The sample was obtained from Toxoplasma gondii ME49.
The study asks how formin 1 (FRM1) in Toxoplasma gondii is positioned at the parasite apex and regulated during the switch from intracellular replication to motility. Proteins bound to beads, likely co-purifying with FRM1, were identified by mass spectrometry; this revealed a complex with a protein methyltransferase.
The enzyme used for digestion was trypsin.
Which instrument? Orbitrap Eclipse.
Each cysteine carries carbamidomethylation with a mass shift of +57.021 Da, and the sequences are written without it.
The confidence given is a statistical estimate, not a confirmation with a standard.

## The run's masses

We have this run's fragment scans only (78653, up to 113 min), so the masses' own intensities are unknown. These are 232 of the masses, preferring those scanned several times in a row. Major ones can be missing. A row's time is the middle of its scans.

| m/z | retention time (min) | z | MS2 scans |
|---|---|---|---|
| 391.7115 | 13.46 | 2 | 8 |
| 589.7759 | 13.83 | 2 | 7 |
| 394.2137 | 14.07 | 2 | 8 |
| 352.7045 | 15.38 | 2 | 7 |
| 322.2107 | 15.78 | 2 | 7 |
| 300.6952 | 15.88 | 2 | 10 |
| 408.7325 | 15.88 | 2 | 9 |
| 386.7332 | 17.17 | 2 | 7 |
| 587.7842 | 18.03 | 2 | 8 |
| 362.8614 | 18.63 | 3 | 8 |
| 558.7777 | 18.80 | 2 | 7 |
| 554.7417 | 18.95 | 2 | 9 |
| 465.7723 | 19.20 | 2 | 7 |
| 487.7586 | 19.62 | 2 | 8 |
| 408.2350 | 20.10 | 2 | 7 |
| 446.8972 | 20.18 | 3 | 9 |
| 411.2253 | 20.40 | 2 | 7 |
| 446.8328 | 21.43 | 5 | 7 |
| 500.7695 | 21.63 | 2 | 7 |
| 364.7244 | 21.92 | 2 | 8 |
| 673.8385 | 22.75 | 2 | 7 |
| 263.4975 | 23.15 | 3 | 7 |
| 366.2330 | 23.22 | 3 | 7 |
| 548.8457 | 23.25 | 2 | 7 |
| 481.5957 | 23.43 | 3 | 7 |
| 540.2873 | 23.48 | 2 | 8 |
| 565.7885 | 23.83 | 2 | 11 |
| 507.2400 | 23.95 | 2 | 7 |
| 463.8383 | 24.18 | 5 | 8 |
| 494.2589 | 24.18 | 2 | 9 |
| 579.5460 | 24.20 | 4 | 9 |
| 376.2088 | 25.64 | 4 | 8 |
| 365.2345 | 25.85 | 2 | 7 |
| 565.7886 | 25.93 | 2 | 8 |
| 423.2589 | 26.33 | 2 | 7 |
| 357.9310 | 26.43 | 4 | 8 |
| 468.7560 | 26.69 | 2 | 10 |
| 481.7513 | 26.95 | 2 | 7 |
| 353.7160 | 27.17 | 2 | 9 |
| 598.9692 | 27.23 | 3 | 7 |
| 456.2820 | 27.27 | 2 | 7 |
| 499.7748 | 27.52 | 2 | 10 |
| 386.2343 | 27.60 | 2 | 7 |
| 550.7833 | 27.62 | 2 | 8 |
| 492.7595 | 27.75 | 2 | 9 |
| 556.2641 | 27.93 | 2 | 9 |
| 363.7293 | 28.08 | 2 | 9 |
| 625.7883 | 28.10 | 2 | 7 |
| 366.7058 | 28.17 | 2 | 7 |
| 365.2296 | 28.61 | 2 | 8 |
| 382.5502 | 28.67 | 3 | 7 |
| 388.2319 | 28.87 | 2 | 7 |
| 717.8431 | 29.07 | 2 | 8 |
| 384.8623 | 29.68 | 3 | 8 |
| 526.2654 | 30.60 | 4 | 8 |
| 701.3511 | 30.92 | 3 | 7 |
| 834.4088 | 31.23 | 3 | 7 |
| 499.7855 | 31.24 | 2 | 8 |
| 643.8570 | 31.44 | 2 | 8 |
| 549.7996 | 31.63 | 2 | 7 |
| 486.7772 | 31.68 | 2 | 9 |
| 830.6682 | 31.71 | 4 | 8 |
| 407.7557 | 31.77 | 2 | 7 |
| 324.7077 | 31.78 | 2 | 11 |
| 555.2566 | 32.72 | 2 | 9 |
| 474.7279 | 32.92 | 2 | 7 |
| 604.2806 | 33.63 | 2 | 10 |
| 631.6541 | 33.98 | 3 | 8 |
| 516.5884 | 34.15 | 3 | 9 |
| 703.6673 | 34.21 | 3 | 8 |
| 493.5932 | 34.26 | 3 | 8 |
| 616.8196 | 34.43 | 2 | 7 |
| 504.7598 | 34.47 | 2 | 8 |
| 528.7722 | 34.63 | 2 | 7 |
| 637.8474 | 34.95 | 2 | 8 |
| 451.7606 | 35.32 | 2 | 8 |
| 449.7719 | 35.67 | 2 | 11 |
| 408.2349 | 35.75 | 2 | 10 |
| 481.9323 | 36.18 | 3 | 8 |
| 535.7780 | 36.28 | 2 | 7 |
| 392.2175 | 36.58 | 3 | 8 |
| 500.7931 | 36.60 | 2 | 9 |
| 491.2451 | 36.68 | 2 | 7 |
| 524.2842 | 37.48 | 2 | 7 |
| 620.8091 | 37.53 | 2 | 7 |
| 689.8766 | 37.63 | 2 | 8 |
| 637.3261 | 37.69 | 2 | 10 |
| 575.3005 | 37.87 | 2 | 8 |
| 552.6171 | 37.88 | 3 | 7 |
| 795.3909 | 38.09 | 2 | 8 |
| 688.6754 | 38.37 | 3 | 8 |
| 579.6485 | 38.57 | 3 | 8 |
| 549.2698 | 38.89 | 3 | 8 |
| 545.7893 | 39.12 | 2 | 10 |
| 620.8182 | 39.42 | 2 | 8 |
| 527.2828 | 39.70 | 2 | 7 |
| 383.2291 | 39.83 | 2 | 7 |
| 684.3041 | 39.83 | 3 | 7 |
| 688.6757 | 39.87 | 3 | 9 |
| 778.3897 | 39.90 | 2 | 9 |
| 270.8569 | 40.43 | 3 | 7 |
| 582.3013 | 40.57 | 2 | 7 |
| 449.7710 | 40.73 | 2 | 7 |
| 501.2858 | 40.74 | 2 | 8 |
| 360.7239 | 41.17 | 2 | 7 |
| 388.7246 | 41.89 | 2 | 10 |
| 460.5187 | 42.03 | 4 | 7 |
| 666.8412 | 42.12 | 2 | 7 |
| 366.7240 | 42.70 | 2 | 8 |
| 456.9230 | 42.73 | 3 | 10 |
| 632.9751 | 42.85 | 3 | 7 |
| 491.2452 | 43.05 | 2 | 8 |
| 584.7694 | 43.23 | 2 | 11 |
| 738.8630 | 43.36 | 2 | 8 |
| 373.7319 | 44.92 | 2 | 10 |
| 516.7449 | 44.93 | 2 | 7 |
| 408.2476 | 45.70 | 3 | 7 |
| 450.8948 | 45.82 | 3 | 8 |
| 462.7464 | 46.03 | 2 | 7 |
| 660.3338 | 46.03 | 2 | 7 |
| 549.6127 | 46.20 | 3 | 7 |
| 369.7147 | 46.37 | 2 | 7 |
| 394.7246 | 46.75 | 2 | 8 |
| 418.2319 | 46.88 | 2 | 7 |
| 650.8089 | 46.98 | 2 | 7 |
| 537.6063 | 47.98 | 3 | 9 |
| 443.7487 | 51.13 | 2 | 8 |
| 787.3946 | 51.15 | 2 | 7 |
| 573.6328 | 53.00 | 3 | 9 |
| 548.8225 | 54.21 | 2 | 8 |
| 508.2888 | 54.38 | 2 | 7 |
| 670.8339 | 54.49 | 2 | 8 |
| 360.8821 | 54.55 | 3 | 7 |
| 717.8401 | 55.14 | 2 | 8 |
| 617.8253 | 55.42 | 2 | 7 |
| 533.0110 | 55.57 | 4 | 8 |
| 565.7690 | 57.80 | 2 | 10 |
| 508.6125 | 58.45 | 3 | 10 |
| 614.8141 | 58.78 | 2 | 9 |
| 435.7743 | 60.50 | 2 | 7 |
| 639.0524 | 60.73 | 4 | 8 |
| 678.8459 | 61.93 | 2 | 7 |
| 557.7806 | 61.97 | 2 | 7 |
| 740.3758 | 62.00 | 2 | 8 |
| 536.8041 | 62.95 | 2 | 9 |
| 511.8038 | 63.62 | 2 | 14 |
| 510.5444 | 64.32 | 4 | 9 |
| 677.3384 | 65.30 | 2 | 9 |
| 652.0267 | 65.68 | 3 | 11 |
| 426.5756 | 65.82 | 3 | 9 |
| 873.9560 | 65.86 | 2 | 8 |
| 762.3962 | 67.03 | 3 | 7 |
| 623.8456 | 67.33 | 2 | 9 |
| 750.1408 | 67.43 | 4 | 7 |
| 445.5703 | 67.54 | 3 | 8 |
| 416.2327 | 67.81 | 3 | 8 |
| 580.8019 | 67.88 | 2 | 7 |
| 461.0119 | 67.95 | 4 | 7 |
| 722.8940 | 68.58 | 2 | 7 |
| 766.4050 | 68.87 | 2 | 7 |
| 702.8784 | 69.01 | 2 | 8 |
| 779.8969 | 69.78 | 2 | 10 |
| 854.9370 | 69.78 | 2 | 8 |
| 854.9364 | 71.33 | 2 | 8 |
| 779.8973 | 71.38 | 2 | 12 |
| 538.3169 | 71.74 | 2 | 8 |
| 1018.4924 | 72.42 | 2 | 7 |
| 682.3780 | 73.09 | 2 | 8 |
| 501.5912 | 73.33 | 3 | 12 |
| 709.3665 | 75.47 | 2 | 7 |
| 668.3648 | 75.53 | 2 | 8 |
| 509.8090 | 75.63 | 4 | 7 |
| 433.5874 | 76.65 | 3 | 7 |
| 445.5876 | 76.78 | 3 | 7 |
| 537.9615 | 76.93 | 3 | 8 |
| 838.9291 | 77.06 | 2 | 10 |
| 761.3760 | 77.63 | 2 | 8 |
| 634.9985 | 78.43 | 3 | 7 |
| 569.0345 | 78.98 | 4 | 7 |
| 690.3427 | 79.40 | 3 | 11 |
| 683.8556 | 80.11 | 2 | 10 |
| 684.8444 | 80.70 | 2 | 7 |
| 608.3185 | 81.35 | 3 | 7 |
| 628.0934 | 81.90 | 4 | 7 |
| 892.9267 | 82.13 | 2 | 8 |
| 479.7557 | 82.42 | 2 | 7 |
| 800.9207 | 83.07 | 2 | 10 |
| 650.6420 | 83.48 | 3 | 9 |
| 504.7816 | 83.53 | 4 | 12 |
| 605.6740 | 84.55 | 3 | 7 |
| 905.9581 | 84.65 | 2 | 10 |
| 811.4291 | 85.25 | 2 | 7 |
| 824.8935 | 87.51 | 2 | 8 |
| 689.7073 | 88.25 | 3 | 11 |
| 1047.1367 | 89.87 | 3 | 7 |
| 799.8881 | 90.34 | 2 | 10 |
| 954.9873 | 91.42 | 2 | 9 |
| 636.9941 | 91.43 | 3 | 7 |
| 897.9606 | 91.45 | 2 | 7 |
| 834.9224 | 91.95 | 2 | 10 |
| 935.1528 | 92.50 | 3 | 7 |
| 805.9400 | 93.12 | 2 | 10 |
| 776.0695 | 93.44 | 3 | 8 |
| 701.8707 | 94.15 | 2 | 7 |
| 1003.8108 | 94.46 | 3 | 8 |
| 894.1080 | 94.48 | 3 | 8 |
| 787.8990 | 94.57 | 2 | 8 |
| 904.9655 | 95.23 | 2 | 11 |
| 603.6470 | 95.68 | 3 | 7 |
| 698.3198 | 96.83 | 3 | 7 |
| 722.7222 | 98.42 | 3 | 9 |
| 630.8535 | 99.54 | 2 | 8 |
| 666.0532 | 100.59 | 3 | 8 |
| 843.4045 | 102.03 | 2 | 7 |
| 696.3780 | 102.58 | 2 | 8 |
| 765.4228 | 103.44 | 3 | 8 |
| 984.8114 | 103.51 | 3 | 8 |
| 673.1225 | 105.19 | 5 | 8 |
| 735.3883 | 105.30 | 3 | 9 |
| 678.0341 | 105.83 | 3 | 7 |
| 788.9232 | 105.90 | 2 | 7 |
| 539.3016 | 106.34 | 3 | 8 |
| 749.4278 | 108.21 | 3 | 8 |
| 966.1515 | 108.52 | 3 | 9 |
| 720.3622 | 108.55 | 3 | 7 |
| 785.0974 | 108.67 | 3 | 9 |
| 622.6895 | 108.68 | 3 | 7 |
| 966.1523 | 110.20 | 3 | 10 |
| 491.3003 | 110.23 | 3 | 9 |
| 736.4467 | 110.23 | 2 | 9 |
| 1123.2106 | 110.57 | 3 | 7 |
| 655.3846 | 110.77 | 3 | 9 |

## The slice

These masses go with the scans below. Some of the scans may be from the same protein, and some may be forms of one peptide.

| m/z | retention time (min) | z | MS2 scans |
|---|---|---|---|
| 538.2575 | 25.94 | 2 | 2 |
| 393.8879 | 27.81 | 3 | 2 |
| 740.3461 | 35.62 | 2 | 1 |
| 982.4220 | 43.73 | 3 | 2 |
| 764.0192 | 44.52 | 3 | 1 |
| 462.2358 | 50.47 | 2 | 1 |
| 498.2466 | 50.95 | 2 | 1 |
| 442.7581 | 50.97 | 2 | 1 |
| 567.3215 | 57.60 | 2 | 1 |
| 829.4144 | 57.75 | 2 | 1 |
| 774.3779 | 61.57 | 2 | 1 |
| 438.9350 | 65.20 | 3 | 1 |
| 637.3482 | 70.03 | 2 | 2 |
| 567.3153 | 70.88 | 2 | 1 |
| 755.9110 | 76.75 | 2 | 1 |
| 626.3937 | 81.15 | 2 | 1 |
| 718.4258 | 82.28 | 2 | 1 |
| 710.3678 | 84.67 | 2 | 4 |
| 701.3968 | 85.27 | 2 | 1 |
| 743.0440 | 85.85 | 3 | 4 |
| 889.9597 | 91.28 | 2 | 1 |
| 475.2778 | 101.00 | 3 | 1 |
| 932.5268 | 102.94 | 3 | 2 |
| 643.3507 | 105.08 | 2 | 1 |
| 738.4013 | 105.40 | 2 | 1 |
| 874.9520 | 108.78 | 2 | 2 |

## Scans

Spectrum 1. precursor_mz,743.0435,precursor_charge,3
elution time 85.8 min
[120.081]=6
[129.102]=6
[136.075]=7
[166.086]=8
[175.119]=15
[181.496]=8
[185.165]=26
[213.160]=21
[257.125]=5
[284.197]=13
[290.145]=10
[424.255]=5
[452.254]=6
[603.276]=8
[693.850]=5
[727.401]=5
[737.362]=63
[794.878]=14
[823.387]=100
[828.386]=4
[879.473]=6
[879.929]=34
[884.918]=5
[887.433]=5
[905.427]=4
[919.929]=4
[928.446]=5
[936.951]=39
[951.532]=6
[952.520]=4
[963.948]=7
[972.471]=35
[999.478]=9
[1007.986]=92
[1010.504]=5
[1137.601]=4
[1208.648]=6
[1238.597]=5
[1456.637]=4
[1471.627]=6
Candidate sequences: {"VLAANLGDSGFFLYRPSEDR": "very strong"}
Source protein: Protein phosphatase (TGME49_254410, S8GIL8)
Peak annotations: 120.081 immonium F, 136.075 immonium Y, 175.119 y1, 185.165 a2, 213.160 b2, 257.125 int(AAN), 284.197 b3, 290.145 y2, 452.254 b5-NH3, 603.276 y5, 693.850 y11(2+), 737.362 y12(2+), 794.878 y13(2+), 823.387 y14(2+), 879.929 y15(2+), 928.446 y16-NH3(2+), 936.951 y16(2+), 963.948 y17-NH3(2+), 972.471 y17(2+), 999.478 y18-NH3(2+), 1007.986 y18(2+)

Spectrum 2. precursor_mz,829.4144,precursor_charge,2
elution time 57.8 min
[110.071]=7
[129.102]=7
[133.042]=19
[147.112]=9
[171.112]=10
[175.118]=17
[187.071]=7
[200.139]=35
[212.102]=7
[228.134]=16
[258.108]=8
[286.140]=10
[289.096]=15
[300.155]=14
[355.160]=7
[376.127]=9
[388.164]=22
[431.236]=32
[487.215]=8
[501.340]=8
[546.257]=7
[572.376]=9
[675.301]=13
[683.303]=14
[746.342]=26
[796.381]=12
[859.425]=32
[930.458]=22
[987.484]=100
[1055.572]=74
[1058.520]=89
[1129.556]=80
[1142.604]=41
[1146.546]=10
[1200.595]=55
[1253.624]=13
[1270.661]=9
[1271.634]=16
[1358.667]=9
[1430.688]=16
Candidate sequences: {"LGESAAAAGALAEDAANR": "very strong"}
Source protein: DNA topoisomerase (ATP-hydrolyzing) (TGME49_221330, S8GTS7)
Peak annotations: 171.112 b2, 175.118 y1, 187.071 int(GE), 258.108 int(DAA), 300.155 b3, 431.236 y4, 546.257 y5, 675.301 y6, 746.342 y7, 859.425 y8, 930.458 y9, 987.484 y10, 1058.520 y11, 1129.556 y12, 1200.595 y13, 1253.624 y14-H2O, 1271.634 y14, 1358.667 y15

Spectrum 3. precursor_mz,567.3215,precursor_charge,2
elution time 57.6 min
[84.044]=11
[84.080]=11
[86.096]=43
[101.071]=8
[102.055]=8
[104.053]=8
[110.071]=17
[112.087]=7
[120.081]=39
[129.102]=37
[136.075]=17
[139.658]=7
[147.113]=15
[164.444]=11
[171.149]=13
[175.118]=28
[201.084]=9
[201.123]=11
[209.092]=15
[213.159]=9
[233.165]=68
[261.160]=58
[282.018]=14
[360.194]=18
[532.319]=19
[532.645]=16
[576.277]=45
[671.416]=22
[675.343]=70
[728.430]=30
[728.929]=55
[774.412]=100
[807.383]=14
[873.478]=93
Candidate sequences: {"FLVVVTDQGR": "very strong"}
Source protein: DNA topoisomerase (ATP-hydrolyzing) (TGME49_221330, S8GTS7)
Peak annotations: 84.044 immonium Q-NH3, 86.096 immonium L/I, 101.071 immonium Q, 112.087 immonium R-NH3, 120.081 immonium F, 175.118 y1, 201.123 int(VT), 213.159 int(LV), 233.165 a2, 261.160 b2, 360.194 y3, 576.277 y5, 675.343 y6, 774.412 y7, 873.478 y8

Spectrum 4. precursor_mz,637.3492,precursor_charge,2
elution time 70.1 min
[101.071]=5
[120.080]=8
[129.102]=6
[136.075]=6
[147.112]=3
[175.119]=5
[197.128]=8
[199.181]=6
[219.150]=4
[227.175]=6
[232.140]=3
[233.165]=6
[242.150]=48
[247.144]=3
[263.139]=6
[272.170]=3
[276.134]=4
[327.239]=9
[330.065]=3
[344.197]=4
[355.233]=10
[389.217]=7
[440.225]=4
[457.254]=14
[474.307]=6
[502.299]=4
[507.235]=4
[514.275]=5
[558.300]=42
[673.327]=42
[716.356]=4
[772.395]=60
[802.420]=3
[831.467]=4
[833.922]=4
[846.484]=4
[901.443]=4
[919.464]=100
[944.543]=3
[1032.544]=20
Candidate sequences: {"GALLFVDTPQGR": "very strong"}
Source protein: WD domain, G-beta repeat-containing protein (TGME49_257560, S8F3Q5)
Peak annotations: 101.071 a2, 120.080 immonium F, 175.119 y1, 199.181 int(LL-CO), 219.150 int(FV-CO), 227.175 int(LL), 232.140 y2, 242.150 b3, 247.144 int(FV), 327.239 a4, 355.233 b4, 440.225 y4-NH3, 457.254 y4, 474.307 a5, 502.299 b5, 558.300 y5, 673.327 y6, 772.395 y7, 919.464 y8, 1032.544 y9

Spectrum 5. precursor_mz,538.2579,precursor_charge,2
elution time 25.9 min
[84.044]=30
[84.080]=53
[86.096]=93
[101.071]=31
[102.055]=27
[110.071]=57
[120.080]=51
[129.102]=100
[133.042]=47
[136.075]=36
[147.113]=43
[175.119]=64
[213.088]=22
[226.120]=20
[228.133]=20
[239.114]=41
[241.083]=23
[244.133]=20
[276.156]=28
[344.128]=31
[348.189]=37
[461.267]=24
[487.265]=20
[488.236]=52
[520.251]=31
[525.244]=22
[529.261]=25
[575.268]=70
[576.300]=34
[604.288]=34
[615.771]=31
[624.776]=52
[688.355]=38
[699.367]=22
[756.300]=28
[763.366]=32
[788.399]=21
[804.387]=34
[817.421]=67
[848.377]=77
Candidate sequences: {"AGVCLSPDEK": "very strong"}
Source protein: WD domain, G-beta repeat-containing protein (TGME49_257560, S8F3Q5)
Peak annotations: 84.044 immonium E-H2O, 84.080 immonium K-NH3, 86.096 immonium L/I, 101.071 a2, 102.055 immonium E, 129.102 y1-H2O, 133.042 immonium C(cam), 147.113 y1, 228.133 b3, 276.156 y2, 488.236 y4, 575.268 y5, 688.355 y6, 848.377 y7

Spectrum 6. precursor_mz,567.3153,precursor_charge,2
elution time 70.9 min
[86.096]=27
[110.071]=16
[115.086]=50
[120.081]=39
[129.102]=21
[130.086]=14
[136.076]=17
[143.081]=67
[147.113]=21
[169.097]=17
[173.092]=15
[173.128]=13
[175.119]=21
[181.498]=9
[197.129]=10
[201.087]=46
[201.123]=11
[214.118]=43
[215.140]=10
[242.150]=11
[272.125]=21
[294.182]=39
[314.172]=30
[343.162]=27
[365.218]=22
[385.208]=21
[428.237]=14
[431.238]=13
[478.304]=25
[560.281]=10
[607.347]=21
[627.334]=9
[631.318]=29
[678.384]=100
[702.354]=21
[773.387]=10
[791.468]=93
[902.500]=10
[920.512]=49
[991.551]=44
Candidate sequences: {"AAAEIAELAFK": "very strong"}
Source protein: Protein phosphatase (TGME49_254410, S8GIL8)
Peak annotations: 86.096 immonium L/I, 115.086 a2, 120.081 immonium F, 129.102 y1-H2O, 130.086 y1-NH3, 143.081 b2, 147.113 y1, 173.092 int(AE-CO), 201.087 int(AE), 214.118 b3, 272.125 int(AAE), 294.182 y2, 314.172 int(AEI), 343.162 b4, 365.218 y3, 385.208 int(AAEI), 478.304 y4, 607.347 y5, 678.384 y6, 791.468 y7, 902.500 y8-H2O, 920.512 y8, 991.551 y9

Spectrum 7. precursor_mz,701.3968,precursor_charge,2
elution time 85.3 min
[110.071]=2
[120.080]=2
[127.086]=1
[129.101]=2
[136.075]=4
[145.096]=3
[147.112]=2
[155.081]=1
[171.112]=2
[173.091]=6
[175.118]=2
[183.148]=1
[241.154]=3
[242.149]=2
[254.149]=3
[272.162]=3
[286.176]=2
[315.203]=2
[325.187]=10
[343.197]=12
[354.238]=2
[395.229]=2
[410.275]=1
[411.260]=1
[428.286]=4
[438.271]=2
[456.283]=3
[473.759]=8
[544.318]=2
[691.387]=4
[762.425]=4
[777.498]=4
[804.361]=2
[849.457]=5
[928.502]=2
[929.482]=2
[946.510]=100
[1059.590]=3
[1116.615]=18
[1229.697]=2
Candidate sequences: {"TAIGLPSAFGLAGAR": "very strong"}
Source protein: WD domain, G-beta repeat-containing protein (TGME49_257560, S8F3Q5)
Peak annotations: 120.080 immonium F, 145.096 a2, 155.081 b2-H2O, 171.112 int(IG), 173.091 b2, 175.118 y1, 242.149 int(AIG), 286.176 b3, 315.203 a4, 325.187 b4-H2O, 343.197 b4, 428.286 a5, 438.271 b5-H2O, 456.283 b5, 473.759 y10(2+), 544.318 y6, 691.387 y7, 762.425 y8, 849.457 y9, 928.502 y10-H2O, 929.482 y10-NH3, 946.510 y10, 1059.590 y11, 1116.615 y12, 1229.697 y13

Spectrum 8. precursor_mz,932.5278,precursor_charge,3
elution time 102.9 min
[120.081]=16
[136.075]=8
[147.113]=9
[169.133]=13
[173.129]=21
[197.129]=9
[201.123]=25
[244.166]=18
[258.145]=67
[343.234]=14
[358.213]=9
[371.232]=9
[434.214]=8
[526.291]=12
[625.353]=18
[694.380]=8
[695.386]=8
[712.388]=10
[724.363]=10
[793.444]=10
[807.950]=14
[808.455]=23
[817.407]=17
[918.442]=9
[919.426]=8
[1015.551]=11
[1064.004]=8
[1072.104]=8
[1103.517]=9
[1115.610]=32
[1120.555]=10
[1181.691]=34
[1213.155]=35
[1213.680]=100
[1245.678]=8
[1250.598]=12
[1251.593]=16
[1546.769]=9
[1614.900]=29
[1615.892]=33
Candidate sequences: {"SLGLPVSLEVSVPAHQPSLASALALNPK": "strong"}
Source protein: WD domain, G-beta repeat-containing protein (TGME49_257560, S8F3Q5)
Peak annotations: 147.113 y1, 173.129 a2, 201.123 b2, 244.166 y2, 258.145 b3, 343.234 a4, 358.213 y3, 371.232 b4, 434.214 int(PAHQ), 526.291 int(PVSLE), 625.353 int(PVSLEV), 807.950 b16(2+), 808.455 b16(2+) 13C, 1181.691 b12, 1213.155 y24(2+), 1614.900 b16, 1615.892 b16 13C

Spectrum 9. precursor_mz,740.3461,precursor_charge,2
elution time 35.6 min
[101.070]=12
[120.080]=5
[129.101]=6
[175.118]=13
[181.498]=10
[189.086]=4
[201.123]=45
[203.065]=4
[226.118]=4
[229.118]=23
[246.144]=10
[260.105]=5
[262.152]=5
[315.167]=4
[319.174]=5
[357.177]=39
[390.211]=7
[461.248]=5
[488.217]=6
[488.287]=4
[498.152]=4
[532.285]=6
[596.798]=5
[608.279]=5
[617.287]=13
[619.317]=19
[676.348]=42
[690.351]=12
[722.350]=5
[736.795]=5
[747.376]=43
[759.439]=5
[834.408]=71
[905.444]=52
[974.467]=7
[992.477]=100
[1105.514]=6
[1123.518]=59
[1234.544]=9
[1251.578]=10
Candidate sequences: {"DIQMSASGASAAAGSR": "very strong"}
Source protein: WD domain, G-beta repeat-containing protein (TGME49_257560, S8F3Q5)
Peak annotations: 101.070 immonium Q, 175.118 y1, 201.123 a2, 229.118 b2, 260.105 int(QM), 262.152 y2, 319.174 y3, 357.177 b3, 390.211 y4, 461.248 y5, 488.217 b4, 532.285 y6, 617.287 y14-H2O(2+), 619.317 y7, 690.351 y8, 747.376 y9, 834.408 y10, 905.444 y11, 974.467 y12-H2O, 992.477 y12, 1105.514 y13-H2O, 1123.518 y13, 1234.544 y14-NH3, 1251.578 y14

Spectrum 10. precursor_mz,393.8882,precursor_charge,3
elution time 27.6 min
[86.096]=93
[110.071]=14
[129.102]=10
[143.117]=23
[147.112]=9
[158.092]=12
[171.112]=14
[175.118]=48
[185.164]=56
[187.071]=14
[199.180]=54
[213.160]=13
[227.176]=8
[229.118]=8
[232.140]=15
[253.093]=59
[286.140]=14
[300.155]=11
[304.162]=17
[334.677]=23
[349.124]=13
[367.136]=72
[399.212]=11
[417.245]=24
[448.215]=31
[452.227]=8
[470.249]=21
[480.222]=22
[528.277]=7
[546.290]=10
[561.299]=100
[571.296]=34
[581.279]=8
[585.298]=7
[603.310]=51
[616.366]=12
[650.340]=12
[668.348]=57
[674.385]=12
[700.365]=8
Candidate sequences: {"LVEGLPTASHR": "very strong"}
Source protein: WD domain, G-beta repeat-containing protein (TGME49_257560, S8F3Q5)
Peak annotations: 86.096 immonium L/I, 110.071 immonium H, 158.092 y1-NH3, 175.118 y1, 185.164 a2, 213.160 b2, 286.140 int(VEG), 300.155 int(EGL), 334.677 y6(2+), 399.212 y3, 470.249 y4, 571.296 y5, 650.340 y6-H2O, 668.348 y6

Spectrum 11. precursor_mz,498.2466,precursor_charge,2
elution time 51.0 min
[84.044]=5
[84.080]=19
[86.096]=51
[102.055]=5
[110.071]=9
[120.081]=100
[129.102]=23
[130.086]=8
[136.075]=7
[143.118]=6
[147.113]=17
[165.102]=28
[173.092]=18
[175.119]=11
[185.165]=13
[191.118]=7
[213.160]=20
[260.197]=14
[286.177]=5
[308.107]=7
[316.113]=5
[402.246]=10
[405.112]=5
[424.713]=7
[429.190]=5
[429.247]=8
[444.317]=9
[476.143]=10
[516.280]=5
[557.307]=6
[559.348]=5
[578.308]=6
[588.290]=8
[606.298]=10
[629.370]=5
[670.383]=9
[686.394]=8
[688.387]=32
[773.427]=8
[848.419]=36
Candidate sequences: {"FCEDALLK": "very strong"}
Source protein: DNA topoisomerase (ATP-hydrolyzing) (TGME49_221330, S8GTS7)
Peak annotations: 84.044 immonium E-H2O, 84.080 immonium K-NH3, 86.096 immonium L/I, 102.055 immonium E, 120.081 immonium F, 129.102 y1-H2O, 130.086 y1-NH3, 147.113 y1, 260.197 y2, 308.107 b2, 316.113 int(EDA), 424.713 y7(2+), 444.317 y4, 476.143 int(CEDA), 559.348 y5, 670.383 y6-H2O, 688.387 y6, 848.419 y7

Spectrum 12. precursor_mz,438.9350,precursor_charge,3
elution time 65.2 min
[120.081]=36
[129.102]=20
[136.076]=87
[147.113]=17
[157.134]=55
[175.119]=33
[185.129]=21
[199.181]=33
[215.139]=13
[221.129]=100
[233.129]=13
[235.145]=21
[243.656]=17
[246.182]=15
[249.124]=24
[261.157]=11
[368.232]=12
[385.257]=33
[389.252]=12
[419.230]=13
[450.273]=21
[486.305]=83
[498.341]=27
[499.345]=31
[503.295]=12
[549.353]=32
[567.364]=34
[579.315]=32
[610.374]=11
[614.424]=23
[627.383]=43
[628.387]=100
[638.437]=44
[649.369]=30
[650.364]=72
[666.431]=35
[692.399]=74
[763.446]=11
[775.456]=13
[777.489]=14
Candidate sequences: {"RLPLSVYPTLR": "very strong"}
Source protein: DNA topoisomerase (ATP-hydrolyzing) (TGME49_221330, S8GTS7)
Peak annotations: 136.076 immonium Y, 175.119 y1, 235.145 y4-NH3(2+), 243.656 y4(2+), 389.252 y3, 486.305 y4, 549.353 b5-H2O, 567.364 b5, 638.437 a6, 649.369 y5, 666.431 b6

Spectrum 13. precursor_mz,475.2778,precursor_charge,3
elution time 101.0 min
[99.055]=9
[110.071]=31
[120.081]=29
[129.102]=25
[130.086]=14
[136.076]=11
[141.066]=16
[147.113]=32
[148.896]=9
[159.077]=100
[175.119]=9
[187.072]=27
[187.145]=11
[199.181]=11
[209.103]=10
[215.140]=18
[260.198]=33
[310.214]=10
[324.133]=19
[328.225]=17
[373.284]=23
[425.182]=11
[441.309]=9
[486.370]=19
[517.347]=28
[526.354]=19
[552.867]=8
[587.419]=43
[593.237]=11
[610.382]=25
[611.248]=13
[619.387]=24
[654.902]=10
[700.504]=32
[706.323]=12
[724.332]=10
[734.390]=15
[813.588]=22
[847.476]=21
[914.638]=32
Candidate sequences: {"DADAHTILTLLLK": "very strong"}
Source protein: DNA topoisomerase (ATP-hydrolyzing) (TGME49_221330, S8GTS7)
Peak annotations: 110.071 immonium H, 129.102 y1-H2O, 130.086 y1-NH3, 147.113 y1, 159.077 a2, 187.072 b2, 187.145 y3(2+), 209.103 int(AH), 215.140 int(TI), 260.198 y2, 310.214 int(TIL-H2O), 324.133 int(DAH), 328.225 int(TIL), 373.284 y3, 425.182 int(DAHT), 441.309 int(ILTL), 486.370 y4, 517.347 y9-H2O(2+), 526.354 y9(2+), 552.867 y10-H2O(2+), 587.419 y5, 593.237 b6-H2O, 610.382 y11-H2O(2+), 611.248 b6, 619.387 y11(2+), 654.902 y12(2+), 700.504 y6, 706.323 b7-H2O, 724.332 b7, 813.588 y7, 914.638 y8

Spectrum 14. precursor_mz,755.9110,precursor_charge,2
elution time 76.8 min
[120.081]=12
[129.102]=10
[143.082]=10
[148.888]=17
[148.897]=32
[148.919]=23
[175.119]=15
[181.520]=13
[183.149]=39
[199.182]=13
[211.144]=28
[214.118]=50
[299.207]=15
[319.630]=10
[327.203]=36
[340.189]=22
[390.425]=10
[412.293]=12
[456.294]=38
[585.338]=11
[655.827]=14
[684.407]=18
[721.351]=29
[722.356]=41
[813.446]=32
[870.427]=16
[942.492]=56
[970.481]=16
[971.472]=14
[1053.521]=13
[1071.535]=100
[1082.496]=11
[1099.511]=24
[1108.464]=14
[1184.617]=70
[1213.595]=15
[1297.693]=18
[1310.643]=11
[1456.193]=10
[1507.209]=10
Candidate sequences: {"AAALLEEEVEPLAR": "very strong"}
Source protein: DNA topoisomerase (ATP-hydrolyzing) (TGME49_221330, S8GTS7)
Peak annotations: 143.082 b2, 175.119 y1, 183.149 int(PL-CO), 211.144 int(PL), 214.118 b3, 299.207 a4, 327.203 b4, 340.189 int(EPL), 456.294 y4, 585.338 y5, 684.407 y6, 813.446 y7, 942.492 y8, 1053.521 y9-H2O, 1071.535 y9, 1184.617 y10, 1297.693 y11

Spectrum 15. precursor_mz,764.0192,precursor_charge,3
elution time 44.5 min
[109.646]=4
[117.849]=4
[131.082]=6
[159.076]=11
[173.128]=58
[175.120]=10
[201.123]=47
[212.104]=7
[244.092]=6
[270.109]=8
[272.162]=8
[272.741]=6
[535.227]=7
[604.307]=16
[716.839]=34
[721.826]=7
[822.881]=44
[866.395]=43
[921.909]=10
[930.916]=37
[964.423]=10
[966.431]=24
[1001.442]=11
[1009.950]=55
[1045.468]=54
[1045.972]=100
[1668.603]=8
Candidate sequences: {"SLASAESPDLERDEADEAQTR": "strong"}
Source protein: DNA topoisomerase (ATP-hydrolyzing) (TGME49_221330, S8GTS7)
Peak annotations: 131.082 int(AS-CO), 159.076 int(AS), 173.128 a2, 175.120 y1, 201.123 b2, 272.162 b3, 604.307 y5, 716.839 y12(2+), 822.881 y14(2+), 866.395 y15(2+), 921.909 y16-H2O(2+), 930.916 y16(2+), 966.431 y17(2+), 1001.442 y18-NH3(2+), 1009.950 y18(2+), 1045.468 y19(2+), 1045.972 y19(2+) 13C

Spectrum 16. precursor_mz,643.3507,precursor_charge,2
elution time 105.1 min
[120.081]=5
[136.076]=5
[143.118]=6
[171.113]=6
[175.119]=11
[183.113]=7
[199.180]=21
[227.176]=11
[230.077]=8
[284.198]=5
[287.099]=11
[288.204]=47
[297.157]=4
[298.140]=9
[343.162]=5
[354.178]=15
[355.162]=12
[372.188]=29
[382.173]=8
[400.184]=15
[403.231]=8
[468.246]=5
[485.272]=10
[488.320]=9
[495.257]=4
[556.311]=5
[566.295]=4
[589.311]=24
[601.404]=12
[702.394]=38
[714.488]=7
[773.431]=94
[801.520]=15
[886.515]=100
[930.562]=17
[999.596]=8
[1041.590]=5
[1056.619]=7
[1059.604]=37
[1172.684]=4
Candidate sequences: {"GGDGLLALWDLR": "very strong"}
Source protein: WD domain, G-beta repeat-containing protein (TGME49_257560, S8F3Q5)
Peak annotations: 143.118 int(GL-CO), 171.113 int(GL), 175.119 y1, 199.180 int(LL-CO), 227.176 int(LL), 230.077 b3, 284.198 int(GLL), 287.099 b4, 288.204 y2, 343.162 int(GDGL), 372.188 a5, 382.173 b5-H2O, 400.184 b5, 403.231 y3, 495.257 b6-H2O, 566.295 b7-H2O, 589.311 y4, 702.394 y5, 773.431 y6, 886.515 y7, 999.596 y8, 1056.619 y9

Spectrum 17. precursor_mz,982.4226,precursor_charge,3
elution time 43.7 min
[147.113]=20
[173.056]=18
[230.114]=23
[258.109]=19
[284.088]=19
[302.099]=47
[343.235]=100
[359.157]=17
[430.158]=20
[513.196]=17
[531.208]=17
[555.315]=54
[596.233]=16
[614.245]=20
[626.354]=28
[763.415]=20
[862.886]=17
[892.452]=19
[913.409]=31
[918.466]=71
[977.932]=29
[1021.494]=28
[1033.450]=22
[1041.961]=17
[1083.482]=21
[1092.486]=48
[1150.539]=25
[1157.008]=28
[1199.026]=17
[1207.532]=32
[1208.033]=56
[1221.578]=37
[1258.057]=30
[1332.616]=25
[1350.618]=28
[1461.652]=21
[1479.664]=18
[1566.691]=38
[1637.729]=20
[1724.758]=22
Candidate sequences: {"DGEQTTETQETSASEEAEEEHAPDPVK picked at isotope +1": "strong"}
Peak annotations: 147.113 y1, 173.056 b2, 230.114 int(QT), 258.109 int(EQ), 284.088 b3-H2O, 302.099 b3, 343.235 y3, 359.157 int(EQT), 430.158 b4, 513.196 b5-H2O, 531.208 b5, 555.315 y5, 614.245 b6-H2O, 626.354 y6, 763.415 y7, 862.886 y16(2+), 892.452 y8, 913.409 y17(2+), 977.932 y18(2+), 1021.494 y9, 1033.450 y19-NH3(2+), 1041.961 y19(2+), 1083.482 y20-H2O(2+), 1092.486 y20(2+), 1150.539 y10, 1157.008 y21(2+), 1199.026 y22-NH3(2+), 1207.532 y22(2+), 1208.033 y22(2+) 13C, 1221.578 y11, 1258.057 y23(2+), 1332.616 y12-H2O, 1350.618 y12, 1461.652 y13-H2O, 1479.664 y13, 1566.691 y14, 1637.729 y15, 1724.758 y16

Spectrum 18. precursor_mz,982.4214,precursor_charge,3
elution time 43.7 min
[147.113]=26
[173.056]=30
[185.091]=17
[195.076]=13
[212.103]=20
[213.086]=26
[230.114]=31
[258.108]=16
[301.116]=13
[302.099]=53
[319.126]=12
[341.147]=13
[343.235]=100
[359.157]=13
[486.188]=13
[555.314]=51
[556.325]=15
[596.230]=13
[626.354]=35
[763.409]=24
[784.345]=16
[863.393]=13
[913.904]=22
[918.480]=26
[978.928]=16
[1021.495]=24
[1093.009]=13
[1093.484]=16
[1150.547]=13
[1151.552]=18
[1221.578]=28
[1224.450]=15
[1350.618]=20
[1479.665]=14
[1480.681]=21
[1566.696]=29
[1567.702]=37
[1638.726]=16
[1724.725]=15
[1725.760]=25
Candidate sequences: {"DGEQTTETQETSASEEAEEEHAPDPVK picked at isotope +1": "moderate", "DGEQTTETEETSASEEAEEEHAPDPVK": "very weak"}
Peak annotations for the first candidate: 147.113 y1, 173.056 b2, 185.091 int(PD-CO), 212.103 int(QT-H2O), 213.086 int(PD), 230.114 int(QT), 258.108 int(EQ), 302.099 b3, 341.147 int(EQT-H2O), 343.235 y3, 359.157 int(EQT), 555.314 y5, 626.354 y6, 763.409 y7, 1021.495 y9, 1150.547 y10, 1151.552 y10 13C, 1221.578 y11, 1350.618 y12, 1479.665 y13, 1566.696 y14, 1567.702 y14 13C

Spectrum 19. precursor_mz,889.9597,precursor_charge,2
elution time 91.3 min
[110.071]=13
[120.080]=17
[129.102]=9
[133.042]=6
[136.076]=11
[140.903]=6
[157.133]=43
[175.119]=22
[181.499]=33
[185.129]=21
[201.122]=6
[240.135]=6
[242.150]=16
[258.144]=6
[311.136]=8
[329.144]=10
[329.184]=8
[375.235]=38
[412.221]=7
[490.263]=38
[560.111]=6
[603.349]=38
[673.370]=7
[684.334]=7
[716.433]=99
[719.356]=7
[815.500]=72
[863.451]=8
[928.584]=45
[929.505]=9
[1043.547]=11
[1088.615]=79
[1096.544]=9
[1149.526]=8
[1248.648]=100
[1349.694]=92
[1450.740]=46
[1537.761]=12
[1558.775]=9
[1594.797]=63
Candidate sequences: {"AIGSTTCCLVLLDSLR": "very strong"}
Source protein: Protein phosphatase (TGME49_254410, S8GIL8)
Peak annotations: 133.042 immonium C(cam), 157.133 a2, 175.119 y1, 185.129 b2, 201.122 int(SL), 240.135 int(IGS-H2O), 242.150 b3, 258.144 int(IGS), 329.184 b4, 375.235 y3, 412.221 b5-H2O, 490.263 y4, 603.349 y5, 716.433 y6, 815.500 y7, 928.584 y8, 1088.615 y9, 1248.648 y10, 1349.694 y11, 1450.740 y12, 1537.761 y13, 1594.797 y14

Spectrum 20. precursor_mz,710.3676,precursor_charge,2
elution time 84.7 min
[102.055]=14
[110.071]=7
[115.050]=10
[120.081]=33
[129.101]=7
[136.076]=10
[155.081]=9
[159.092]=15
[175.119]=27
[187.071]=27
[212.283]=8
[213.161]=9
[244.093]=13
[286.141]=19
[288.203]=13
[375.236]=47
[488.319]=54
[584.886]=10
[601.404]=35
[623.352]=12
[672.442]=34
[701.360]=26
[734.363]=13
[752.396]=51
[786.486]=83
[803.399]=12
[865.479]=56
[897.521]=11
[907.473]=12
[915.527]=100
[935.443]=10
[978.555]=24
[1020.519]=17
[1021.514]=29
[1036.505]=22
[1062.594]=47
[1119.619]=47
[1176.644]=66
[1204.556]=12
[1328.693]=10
Candidate sequences: {"GGEGGFENAILSLR": "very strong"}
Source protein: WD domain, G-beta repeat-containing protein (TGME49_257560, S8F3Q5)
Peak annotations: 102.055 immonium E, 115.050 b2, 120.081 immonium F, 175.119 y1, 187.071 int(GE), 244.093 b3, 288.203 y2, 375.236 y3, 488.319 y4, 601.404 y5, 672.442 y6, 701.360 precursor-H2O(2+), 786.486 y7, 897.521 y8-H2O, 915.527 y8, 1062.594 y9, 1119.619 y10, 1176.644 y11

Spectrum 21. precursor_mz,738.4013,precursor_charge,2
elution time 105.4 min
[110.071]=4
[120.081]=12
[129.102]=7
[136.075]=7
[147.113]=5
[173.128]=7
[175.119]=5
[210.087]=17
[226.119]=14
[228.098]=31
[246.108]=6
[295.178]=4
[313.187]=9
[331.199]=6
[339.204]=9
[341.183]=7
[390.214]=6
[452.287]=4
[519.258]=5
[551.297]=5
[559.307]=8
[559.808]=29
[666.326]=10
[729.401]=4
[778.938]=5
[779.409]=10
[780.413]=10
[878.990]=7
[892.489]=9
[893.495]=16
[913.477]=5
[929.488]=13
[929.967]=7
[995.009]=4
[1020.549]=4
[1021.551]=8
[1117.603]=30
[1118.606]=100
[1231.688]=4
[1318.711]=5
Candidate sequences: {"GTSLPQLLFEGWK": "very strong"}
Source protein: DNA topoisomerase (ATP-hydrolyzing) (TGME49_221330, S8GTS7)
Peak annotations: 120.081 immonium F, 129.102 y1-H2O, 147.113 y1, 228.098 b3-H2O, 246.108 b3, 339.204 int(LPQ), 341.183 b4-H2O, 390.214 y3, 452.287 int(LPQL), 519.258 y4, 559.307 y9(2+), 666.326 y5, 729.401 precursor-H2O(2+), 779.409 y6, 892.489 y7, 1020.549 y8, 1117.603 y9

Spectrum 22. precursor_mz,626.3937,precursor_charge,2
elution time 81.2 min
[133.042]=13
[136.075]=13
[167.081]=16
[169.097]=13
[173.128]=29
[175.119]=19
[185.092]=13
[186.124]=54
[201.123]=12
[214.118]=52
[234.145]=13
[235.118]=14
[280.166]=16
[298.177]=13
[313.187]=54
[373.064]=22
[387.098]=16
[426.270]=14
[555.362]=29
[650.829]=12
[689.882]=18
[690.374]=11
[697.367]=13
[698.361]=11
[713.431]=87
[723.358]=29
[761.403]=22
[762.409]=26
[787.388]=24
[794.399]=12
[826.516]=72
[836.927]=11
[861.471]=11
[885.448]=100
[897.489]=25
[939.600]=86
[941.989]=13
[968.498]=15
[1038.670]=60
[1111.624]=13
Candidate sequences: {"NVVLLSAPALVR": "very strong"}
Source protein: DNA topoisomerase (ATP-hydrolyzing) (TGME49_221330, S8GTS7)
Peak annotations: 169.097 int(AP), 173.128 int(LS-CO), 175.119 y1, 186.124 a2, 201.123 int(LS), 214.118 b2, 313.187 b3, 426.270 b4, 555.362 y5, 713.431 y7, 826.516 y8, 939.600 y9, 1038.670 y10

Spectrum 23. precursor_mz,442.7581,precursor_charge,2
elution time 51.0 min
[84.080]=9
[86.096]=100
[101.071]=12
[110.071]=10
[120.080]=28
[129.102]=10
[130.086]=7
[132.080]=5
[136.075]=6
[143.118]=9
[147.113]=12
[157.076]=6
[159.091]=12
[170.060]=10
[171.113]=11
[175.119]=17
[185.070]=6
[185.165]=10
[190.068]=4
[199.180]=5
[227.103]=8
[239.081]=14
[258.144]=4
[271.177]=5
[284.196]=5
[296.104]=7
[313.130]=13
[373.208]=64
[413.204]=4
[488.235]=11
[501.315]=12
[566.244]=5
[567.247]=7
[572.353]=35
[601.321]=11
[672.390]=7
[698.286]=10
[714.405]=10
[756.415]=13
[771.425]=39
Candidate sequences: {"LGLLDPEK": "very strong"}
Source protein: WD domain, G-beta repeat-containing protein (TGME49_257560, S8F3Q5)
Peak annotations: 84.080 immonium K-NH3, 86.096 immonium L/I, 129.102 y1-H2O, 130.086 y1-NH3, 143.118 a2, 147.113 y1, 171.113 b2, 227.103 int(PE), 258.144 y2-H2O, 284.196 b3, 373.208 y3, 488.235 y4, 601.321 y5, 714.405 y6, 771.425 y7

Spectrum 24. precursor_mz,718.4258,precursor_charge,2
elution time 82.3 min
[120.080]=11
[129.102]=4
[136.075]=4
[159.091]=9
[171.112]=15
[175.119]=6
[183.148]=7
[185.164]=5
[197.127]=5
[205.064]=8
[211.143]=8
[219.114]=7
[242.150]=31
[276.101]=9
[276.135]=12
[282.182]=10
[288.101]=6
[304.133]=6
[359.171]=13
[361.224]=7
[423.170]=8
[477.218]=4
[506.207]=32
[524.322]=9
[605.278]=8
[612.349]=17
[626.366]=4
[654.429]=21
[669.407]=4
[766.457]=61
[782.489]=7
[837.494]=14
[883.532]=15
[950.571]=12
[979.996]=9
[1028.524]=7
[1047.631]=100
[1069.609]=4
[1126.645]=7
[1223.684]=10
Candidate sequences: {"VAAFPLAPGVQPLR": "very strong"}
Source protein: WD domain, G-beta repeat-containing protein (TGME49_257560, S8F3Q5)
Peak annotations: 120.080 immonium F, 171.112 b2, 175.119 y1, 183.148 int(PL-CO), 211.143 int(PL), 219.114 int(AF), 242.150 b3, 282.182 int(PLA), 524.322 y10(2+), 669.407 y6, 766.457 y7, 837.494 y8, 950.571 y9, 1047.631 y10

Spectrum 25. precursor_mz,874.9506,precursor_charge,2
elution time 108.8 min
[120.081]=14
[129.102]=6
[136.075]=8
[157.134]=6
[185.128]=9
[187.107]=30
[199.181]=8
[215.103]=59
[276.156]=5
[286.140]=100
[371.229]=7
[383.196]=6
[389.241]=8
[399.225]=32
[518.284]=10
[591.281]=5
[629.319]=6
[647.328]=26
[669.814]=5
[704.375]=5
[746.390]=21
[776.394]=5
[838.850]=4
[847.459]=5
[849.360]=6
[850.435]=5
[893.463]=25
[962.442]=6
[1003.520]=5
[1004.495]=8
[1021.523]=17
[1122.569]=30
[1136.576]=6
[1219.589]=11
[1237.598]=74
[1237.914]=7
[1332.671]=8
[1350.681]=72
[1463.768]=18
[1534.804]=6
Candidate sequences: {"DVALLDTQFVEELEK": "very strong"}
Source protein: DNA topoisomerase (ATP-hydrolyzing) (TGME49_221330, S8GTS7)
Peak annotations: 120.081 immonium F, 129.102 y1-H2O, 157.134 int(AL-CO), 185.128 int(AL), 187.107 a2, 215.103 b2, 276.156 y2, 286.140 b3, 371.229 y3-H2O, 389.241 y3, 399.225 b4, 518.284 y4, 629.319 y5-H2O, 647.328 y5, 746.390 y6, 893.463 y7, 1003.520 b9, 1004.495 y8-NH3, 1021.523 y8, 1122.569 y9, 1219.589 y10-H2O, 1237.598 y10, 1332.671 y11-H2O, 1350.681 y11, 1463.768 y12, 1534.804 y13

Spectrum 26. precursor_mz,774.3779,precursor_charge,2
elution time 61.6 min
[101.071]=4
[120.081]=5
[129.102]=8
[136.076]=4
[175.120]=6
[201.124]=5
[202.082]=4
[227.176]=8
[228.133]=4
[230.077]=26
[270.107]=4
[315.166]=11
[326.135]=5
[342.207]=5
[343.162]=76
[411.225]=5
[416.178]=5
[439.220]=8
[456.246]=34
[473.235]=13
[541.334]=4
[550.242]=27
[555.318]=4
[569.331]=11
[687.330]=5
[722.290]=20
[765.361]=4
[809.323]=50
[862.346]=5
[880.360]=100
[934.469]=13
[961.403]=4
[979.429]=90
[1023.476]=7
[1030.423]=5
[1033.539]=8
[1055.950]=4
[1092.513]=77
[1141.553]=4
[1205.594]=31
Candidate sequences: {"NDLLLVASGDSQCR": "very strong"}
Source protein: WD domain, G-beta repeat-containing protein (TGME49_257560, S8F3Q5)
Peak annotations: 101.071 immonium Q, 175.120 y1, 202.082 a2, 227.176 int(LL), 230.077 b2, 315.166 a3, 326.135 b3-NH3, 343.162 b3, 439.220 b4-NH3, 456.246 b4, 541.334 a5, 550.242 y4, 569.331 b5, 722.290 y6, 809.323 y7, 862.346 y8-H2O, 880.360 y8, 979.429 y9, 1092.513 y10, 1205.594 y11

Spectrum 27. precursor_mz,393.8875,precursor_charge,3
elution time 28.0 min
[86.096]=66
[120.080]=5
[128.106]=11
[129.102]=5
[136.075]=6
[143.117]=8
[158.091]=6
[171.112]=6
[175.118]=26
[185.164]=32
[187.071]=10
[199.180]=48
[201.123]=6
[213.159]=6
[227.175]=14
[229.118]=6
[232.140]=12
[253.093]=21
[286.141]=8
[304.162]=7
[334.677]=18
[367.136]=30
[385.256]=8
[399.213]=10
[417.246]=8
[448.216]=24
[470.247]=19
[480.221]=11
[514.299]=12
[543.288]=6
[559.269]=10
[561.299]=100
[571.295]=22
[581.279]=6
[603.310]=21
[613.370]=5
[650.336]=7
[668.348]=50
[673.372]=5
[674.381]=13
Same precursor as scan 10 and at about the same time. Recurring here: scan 10's b2, y1, y3, y4, y5, y6 and y6(2+).
Candidate sequences: {"LVEGLPTASHR": "very strong"}
Source protein: WD domain, G-beta repeat-containing protein (TGME49_257560, S8F3Q5)
Peak annotations: 86.096 immonium L/I, 158.091 y1-NH3, 175.118 y1, 185.164 a2, 213.159 b2, 286.141 int(VEG), 334.677 y6(2+), 399.213 y3, 470.247 y4, 571.295 y5, 650.336 y6-H2O, 668.348 y6

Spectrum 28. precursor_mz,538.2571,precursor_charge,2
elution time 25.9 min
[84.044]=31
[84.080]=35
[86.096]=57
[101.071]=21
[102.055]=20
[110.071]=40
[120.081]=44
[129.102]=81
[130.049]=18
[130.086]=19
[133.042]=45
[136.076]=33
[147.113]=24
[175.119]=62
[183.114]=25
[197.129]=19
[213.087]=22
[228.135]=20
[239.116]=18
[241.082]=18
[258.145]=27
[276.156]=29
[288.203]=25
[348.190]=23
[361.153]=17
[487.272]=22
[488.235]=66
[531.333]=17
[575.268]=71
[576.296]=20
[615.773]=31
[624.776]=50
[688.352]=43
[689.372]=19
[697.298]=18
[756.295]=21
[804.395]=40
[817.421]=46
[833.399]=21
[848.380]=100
The same precursor as scan 5 and at about the same time. Shared peaks include that scan's b3, y1, y2, y4, y5, y6 and y7.
Candidate sequences: {"AGVCLSPDEK": "very strong"}
Source protein: WD domain, G-beta repeat-containing protein (TGME49_257560, S8F3Q5)
Peak annotations: 84.044 immonium E-H2O, 84.080 immonium K-NH3, 86.096 immonium L/I, 101.071 a2, 102.055 immonium E, 129.102 y1-H2O, 130.086 y1-NH3, 133.042 immonium C(cam), 147.113 y1, 228.135 b3, 258.145 y2-H2O, 276.156 y2, 361.153 int(CLS), 488.235 y4, 575.268 y5, 688.352 y6, 848.380 y7

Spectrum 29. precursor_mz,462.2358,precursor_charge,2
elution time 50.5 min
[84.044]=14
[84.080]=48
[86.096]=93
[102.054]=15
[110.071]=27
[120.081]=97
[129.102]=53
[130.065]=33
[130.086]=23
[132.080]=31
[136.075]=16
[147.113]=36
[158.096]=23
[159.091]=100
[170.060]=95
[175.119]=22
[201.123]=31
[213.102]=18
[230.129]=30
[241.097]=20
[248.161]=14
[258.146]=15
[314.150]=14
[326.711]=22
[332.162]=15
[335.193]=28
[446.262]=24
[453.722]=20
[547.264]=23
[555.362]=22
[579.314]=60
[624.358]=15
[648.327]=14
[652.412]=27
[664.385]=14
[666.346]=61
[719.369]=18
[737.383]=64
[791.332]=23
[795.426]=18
Candidate sequences: {"WASPFSTK": "very strong"}
Source protein: Protein phosphatase (TGME49_254410, S8GIL8)
Peak annotations: 84.080 immonium K-NH3, 120.081 immonium F, 129.102 y1-H2O, 130.086 y1-NH3, 147.113 y1, 159.091 immonium W, 230.129 a2, 248.161 y2, 314.150 int(SPF-H2O), 332.162 int(SPF), 335.193 y3, 453.722 precursor-NH3(2+), 579.314 y5, 666.346 y6, 719.369 y7-H2O, 737.383 y7

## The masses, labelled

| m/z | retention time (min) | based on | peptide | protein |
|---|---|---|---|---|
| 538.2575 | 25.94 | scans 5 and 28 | AGVCLSPDEK | WD domain, G-beta repeat-containing protein (S8F3Q5) |
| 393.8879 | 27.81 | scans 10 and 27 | LVEGLPTASHR | WD domain, G-beta repeat-containing protein (S8F3Q5) |
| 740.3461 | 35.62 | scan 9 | DIQMSASGASAAAGSR | WD domain, G-beta repeat-containing protein (S8F3Q5) |
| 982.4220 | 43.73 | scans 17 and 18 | DGEQTTETQETSASEEAEEEHAPDPVK picked at isotope +1 | - |
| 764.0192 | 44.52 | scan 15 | SLASAESPDLERDEADEAQTR | DNA topoisomerase (ATP-hydrolyzing) (S8GTS7) |
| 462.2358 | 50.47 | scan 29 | WASPFSTK | Protein phosphatase (S8GIL8) |
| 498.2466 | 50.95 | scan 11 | FCEDALLK | DNA topoisomerase (ATP-hydrolyzing) (S8GTS7) |
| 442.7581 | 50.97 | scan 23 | LGLLDPEK | WD domain, G-beta repeat-containing protein (S8F3Q5) |
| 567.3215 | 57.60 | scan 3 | FLVVVTDQGR | DNA topoisomerase (ATP-hydrolyzing) (S8GTS7) |
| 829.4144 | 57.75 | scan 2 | LGESAAAAGALAEDAANR | DNA topoisomerase (ATP-hydrolyzing) (S8GTS7) |
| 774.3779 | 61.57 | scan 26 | NDLLLVASGDSQCR | WD domain, G-beta repeat-containing protein (S8F3Q5) |
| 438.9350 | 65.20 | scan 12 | RLPLSVYPTLR | DNA topoisomerase (ATP-hydrolyzing) (S8GTS7) |
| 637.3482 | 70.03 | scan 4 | GALLFVDTPQGR | WD domain, G-beta repeat-containing protein (S8F3Q5) |
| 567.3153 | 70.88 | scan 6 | AAAEIAELAFK | Protein phosphatase (S8GIL8) |
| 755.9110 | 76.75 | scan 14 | AAALLEEEVEPLAR | DNA topoisomerase (ATP-hydrolyzing) (S8GTS7) |
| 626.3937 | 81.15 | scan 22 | NVVLLSAPALVR | DNA topoisomerase (ATP-hydrolyzing) (S8GTS7) |
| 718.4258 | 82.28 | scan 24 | VAAFPLAPGVQPLR | WD domain, G-beta repeat-containing protein (S8F3Q5) |
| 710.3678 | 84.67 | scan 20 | GGEGGFENAILSLR | WD domain, G-beta repeat-containing protein (S8F3Q5) |
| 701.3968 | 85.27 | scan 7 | TAIGLPSAFGLAGAR | WD domain, G-beta repeat-containing protein (S8F3Q5) |
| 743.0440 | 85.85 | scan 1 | VLAANLGDSGFFLYRPSEDR | Protein phosphatase (S8GIL8) |
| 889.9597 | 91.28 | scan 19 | AIGSTTCCLVLLDSLR | Protein phosphatase (S8GIL8) |
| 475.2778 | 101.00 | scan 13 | DADAHTILTLLLK | DNA topoisomerase (ATP-hydrolyzing) (S8GTS7) |
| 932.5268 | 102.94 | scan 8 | SLGLPVSLEVSVPAHQPSLASALALNPK | WD domain, G-beta repeat-containing protein (S8F3Q5) |
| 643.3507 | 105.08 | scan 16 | GGDGLLALWDLR | WD domain, G-beta repeat-containing protein (S8F3Q5) |
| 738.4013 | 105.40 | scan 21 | GTSLPQLLFEGWK | DNA topoisomerase (ATP-hydrolyzing) (S8GTS7) |
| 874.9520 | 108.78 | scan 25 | DVALLDTQFVEELEK | DNA topoisomerase (ATP-hydrolyzing) (S8GTS7) |

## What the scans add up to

- Scans 1, 6, 19 and 29: 4 peptides of Protein phosphatase (TGME49_254410, S8GIL8). These scans cover residues 455-470, 473-492, 563-573 and 580-587 of its 627 residues.
- Scans 2, 3, 11, 12, 13, 14, 15, 21, 22 and 25: 10 peptides of DNA topoisomerase (ATP-hydrolyzing) (TGME49_221330, S8GTS7). These scans cover residues 273-287, 398-405, 608-620, 975-997, 1009-1029, 1081-1093, 1101-1118, 1169-1178 and 1210-1223 of its 1597 residues.
- Scans 4, 5, 7, 8, 9, 10, 16, 20, 23, 24, 26, 27 and 28: 11 peptides of WD domain, G-beta repeat-containing protein (TGME49_257560, S8F3Q5). These scans cover residues 296-310, 395-422, 470-483, 619-634, 650-663, 675-686, 694-714, 761-774, 805-816 and 902-909 of its 1017 residues.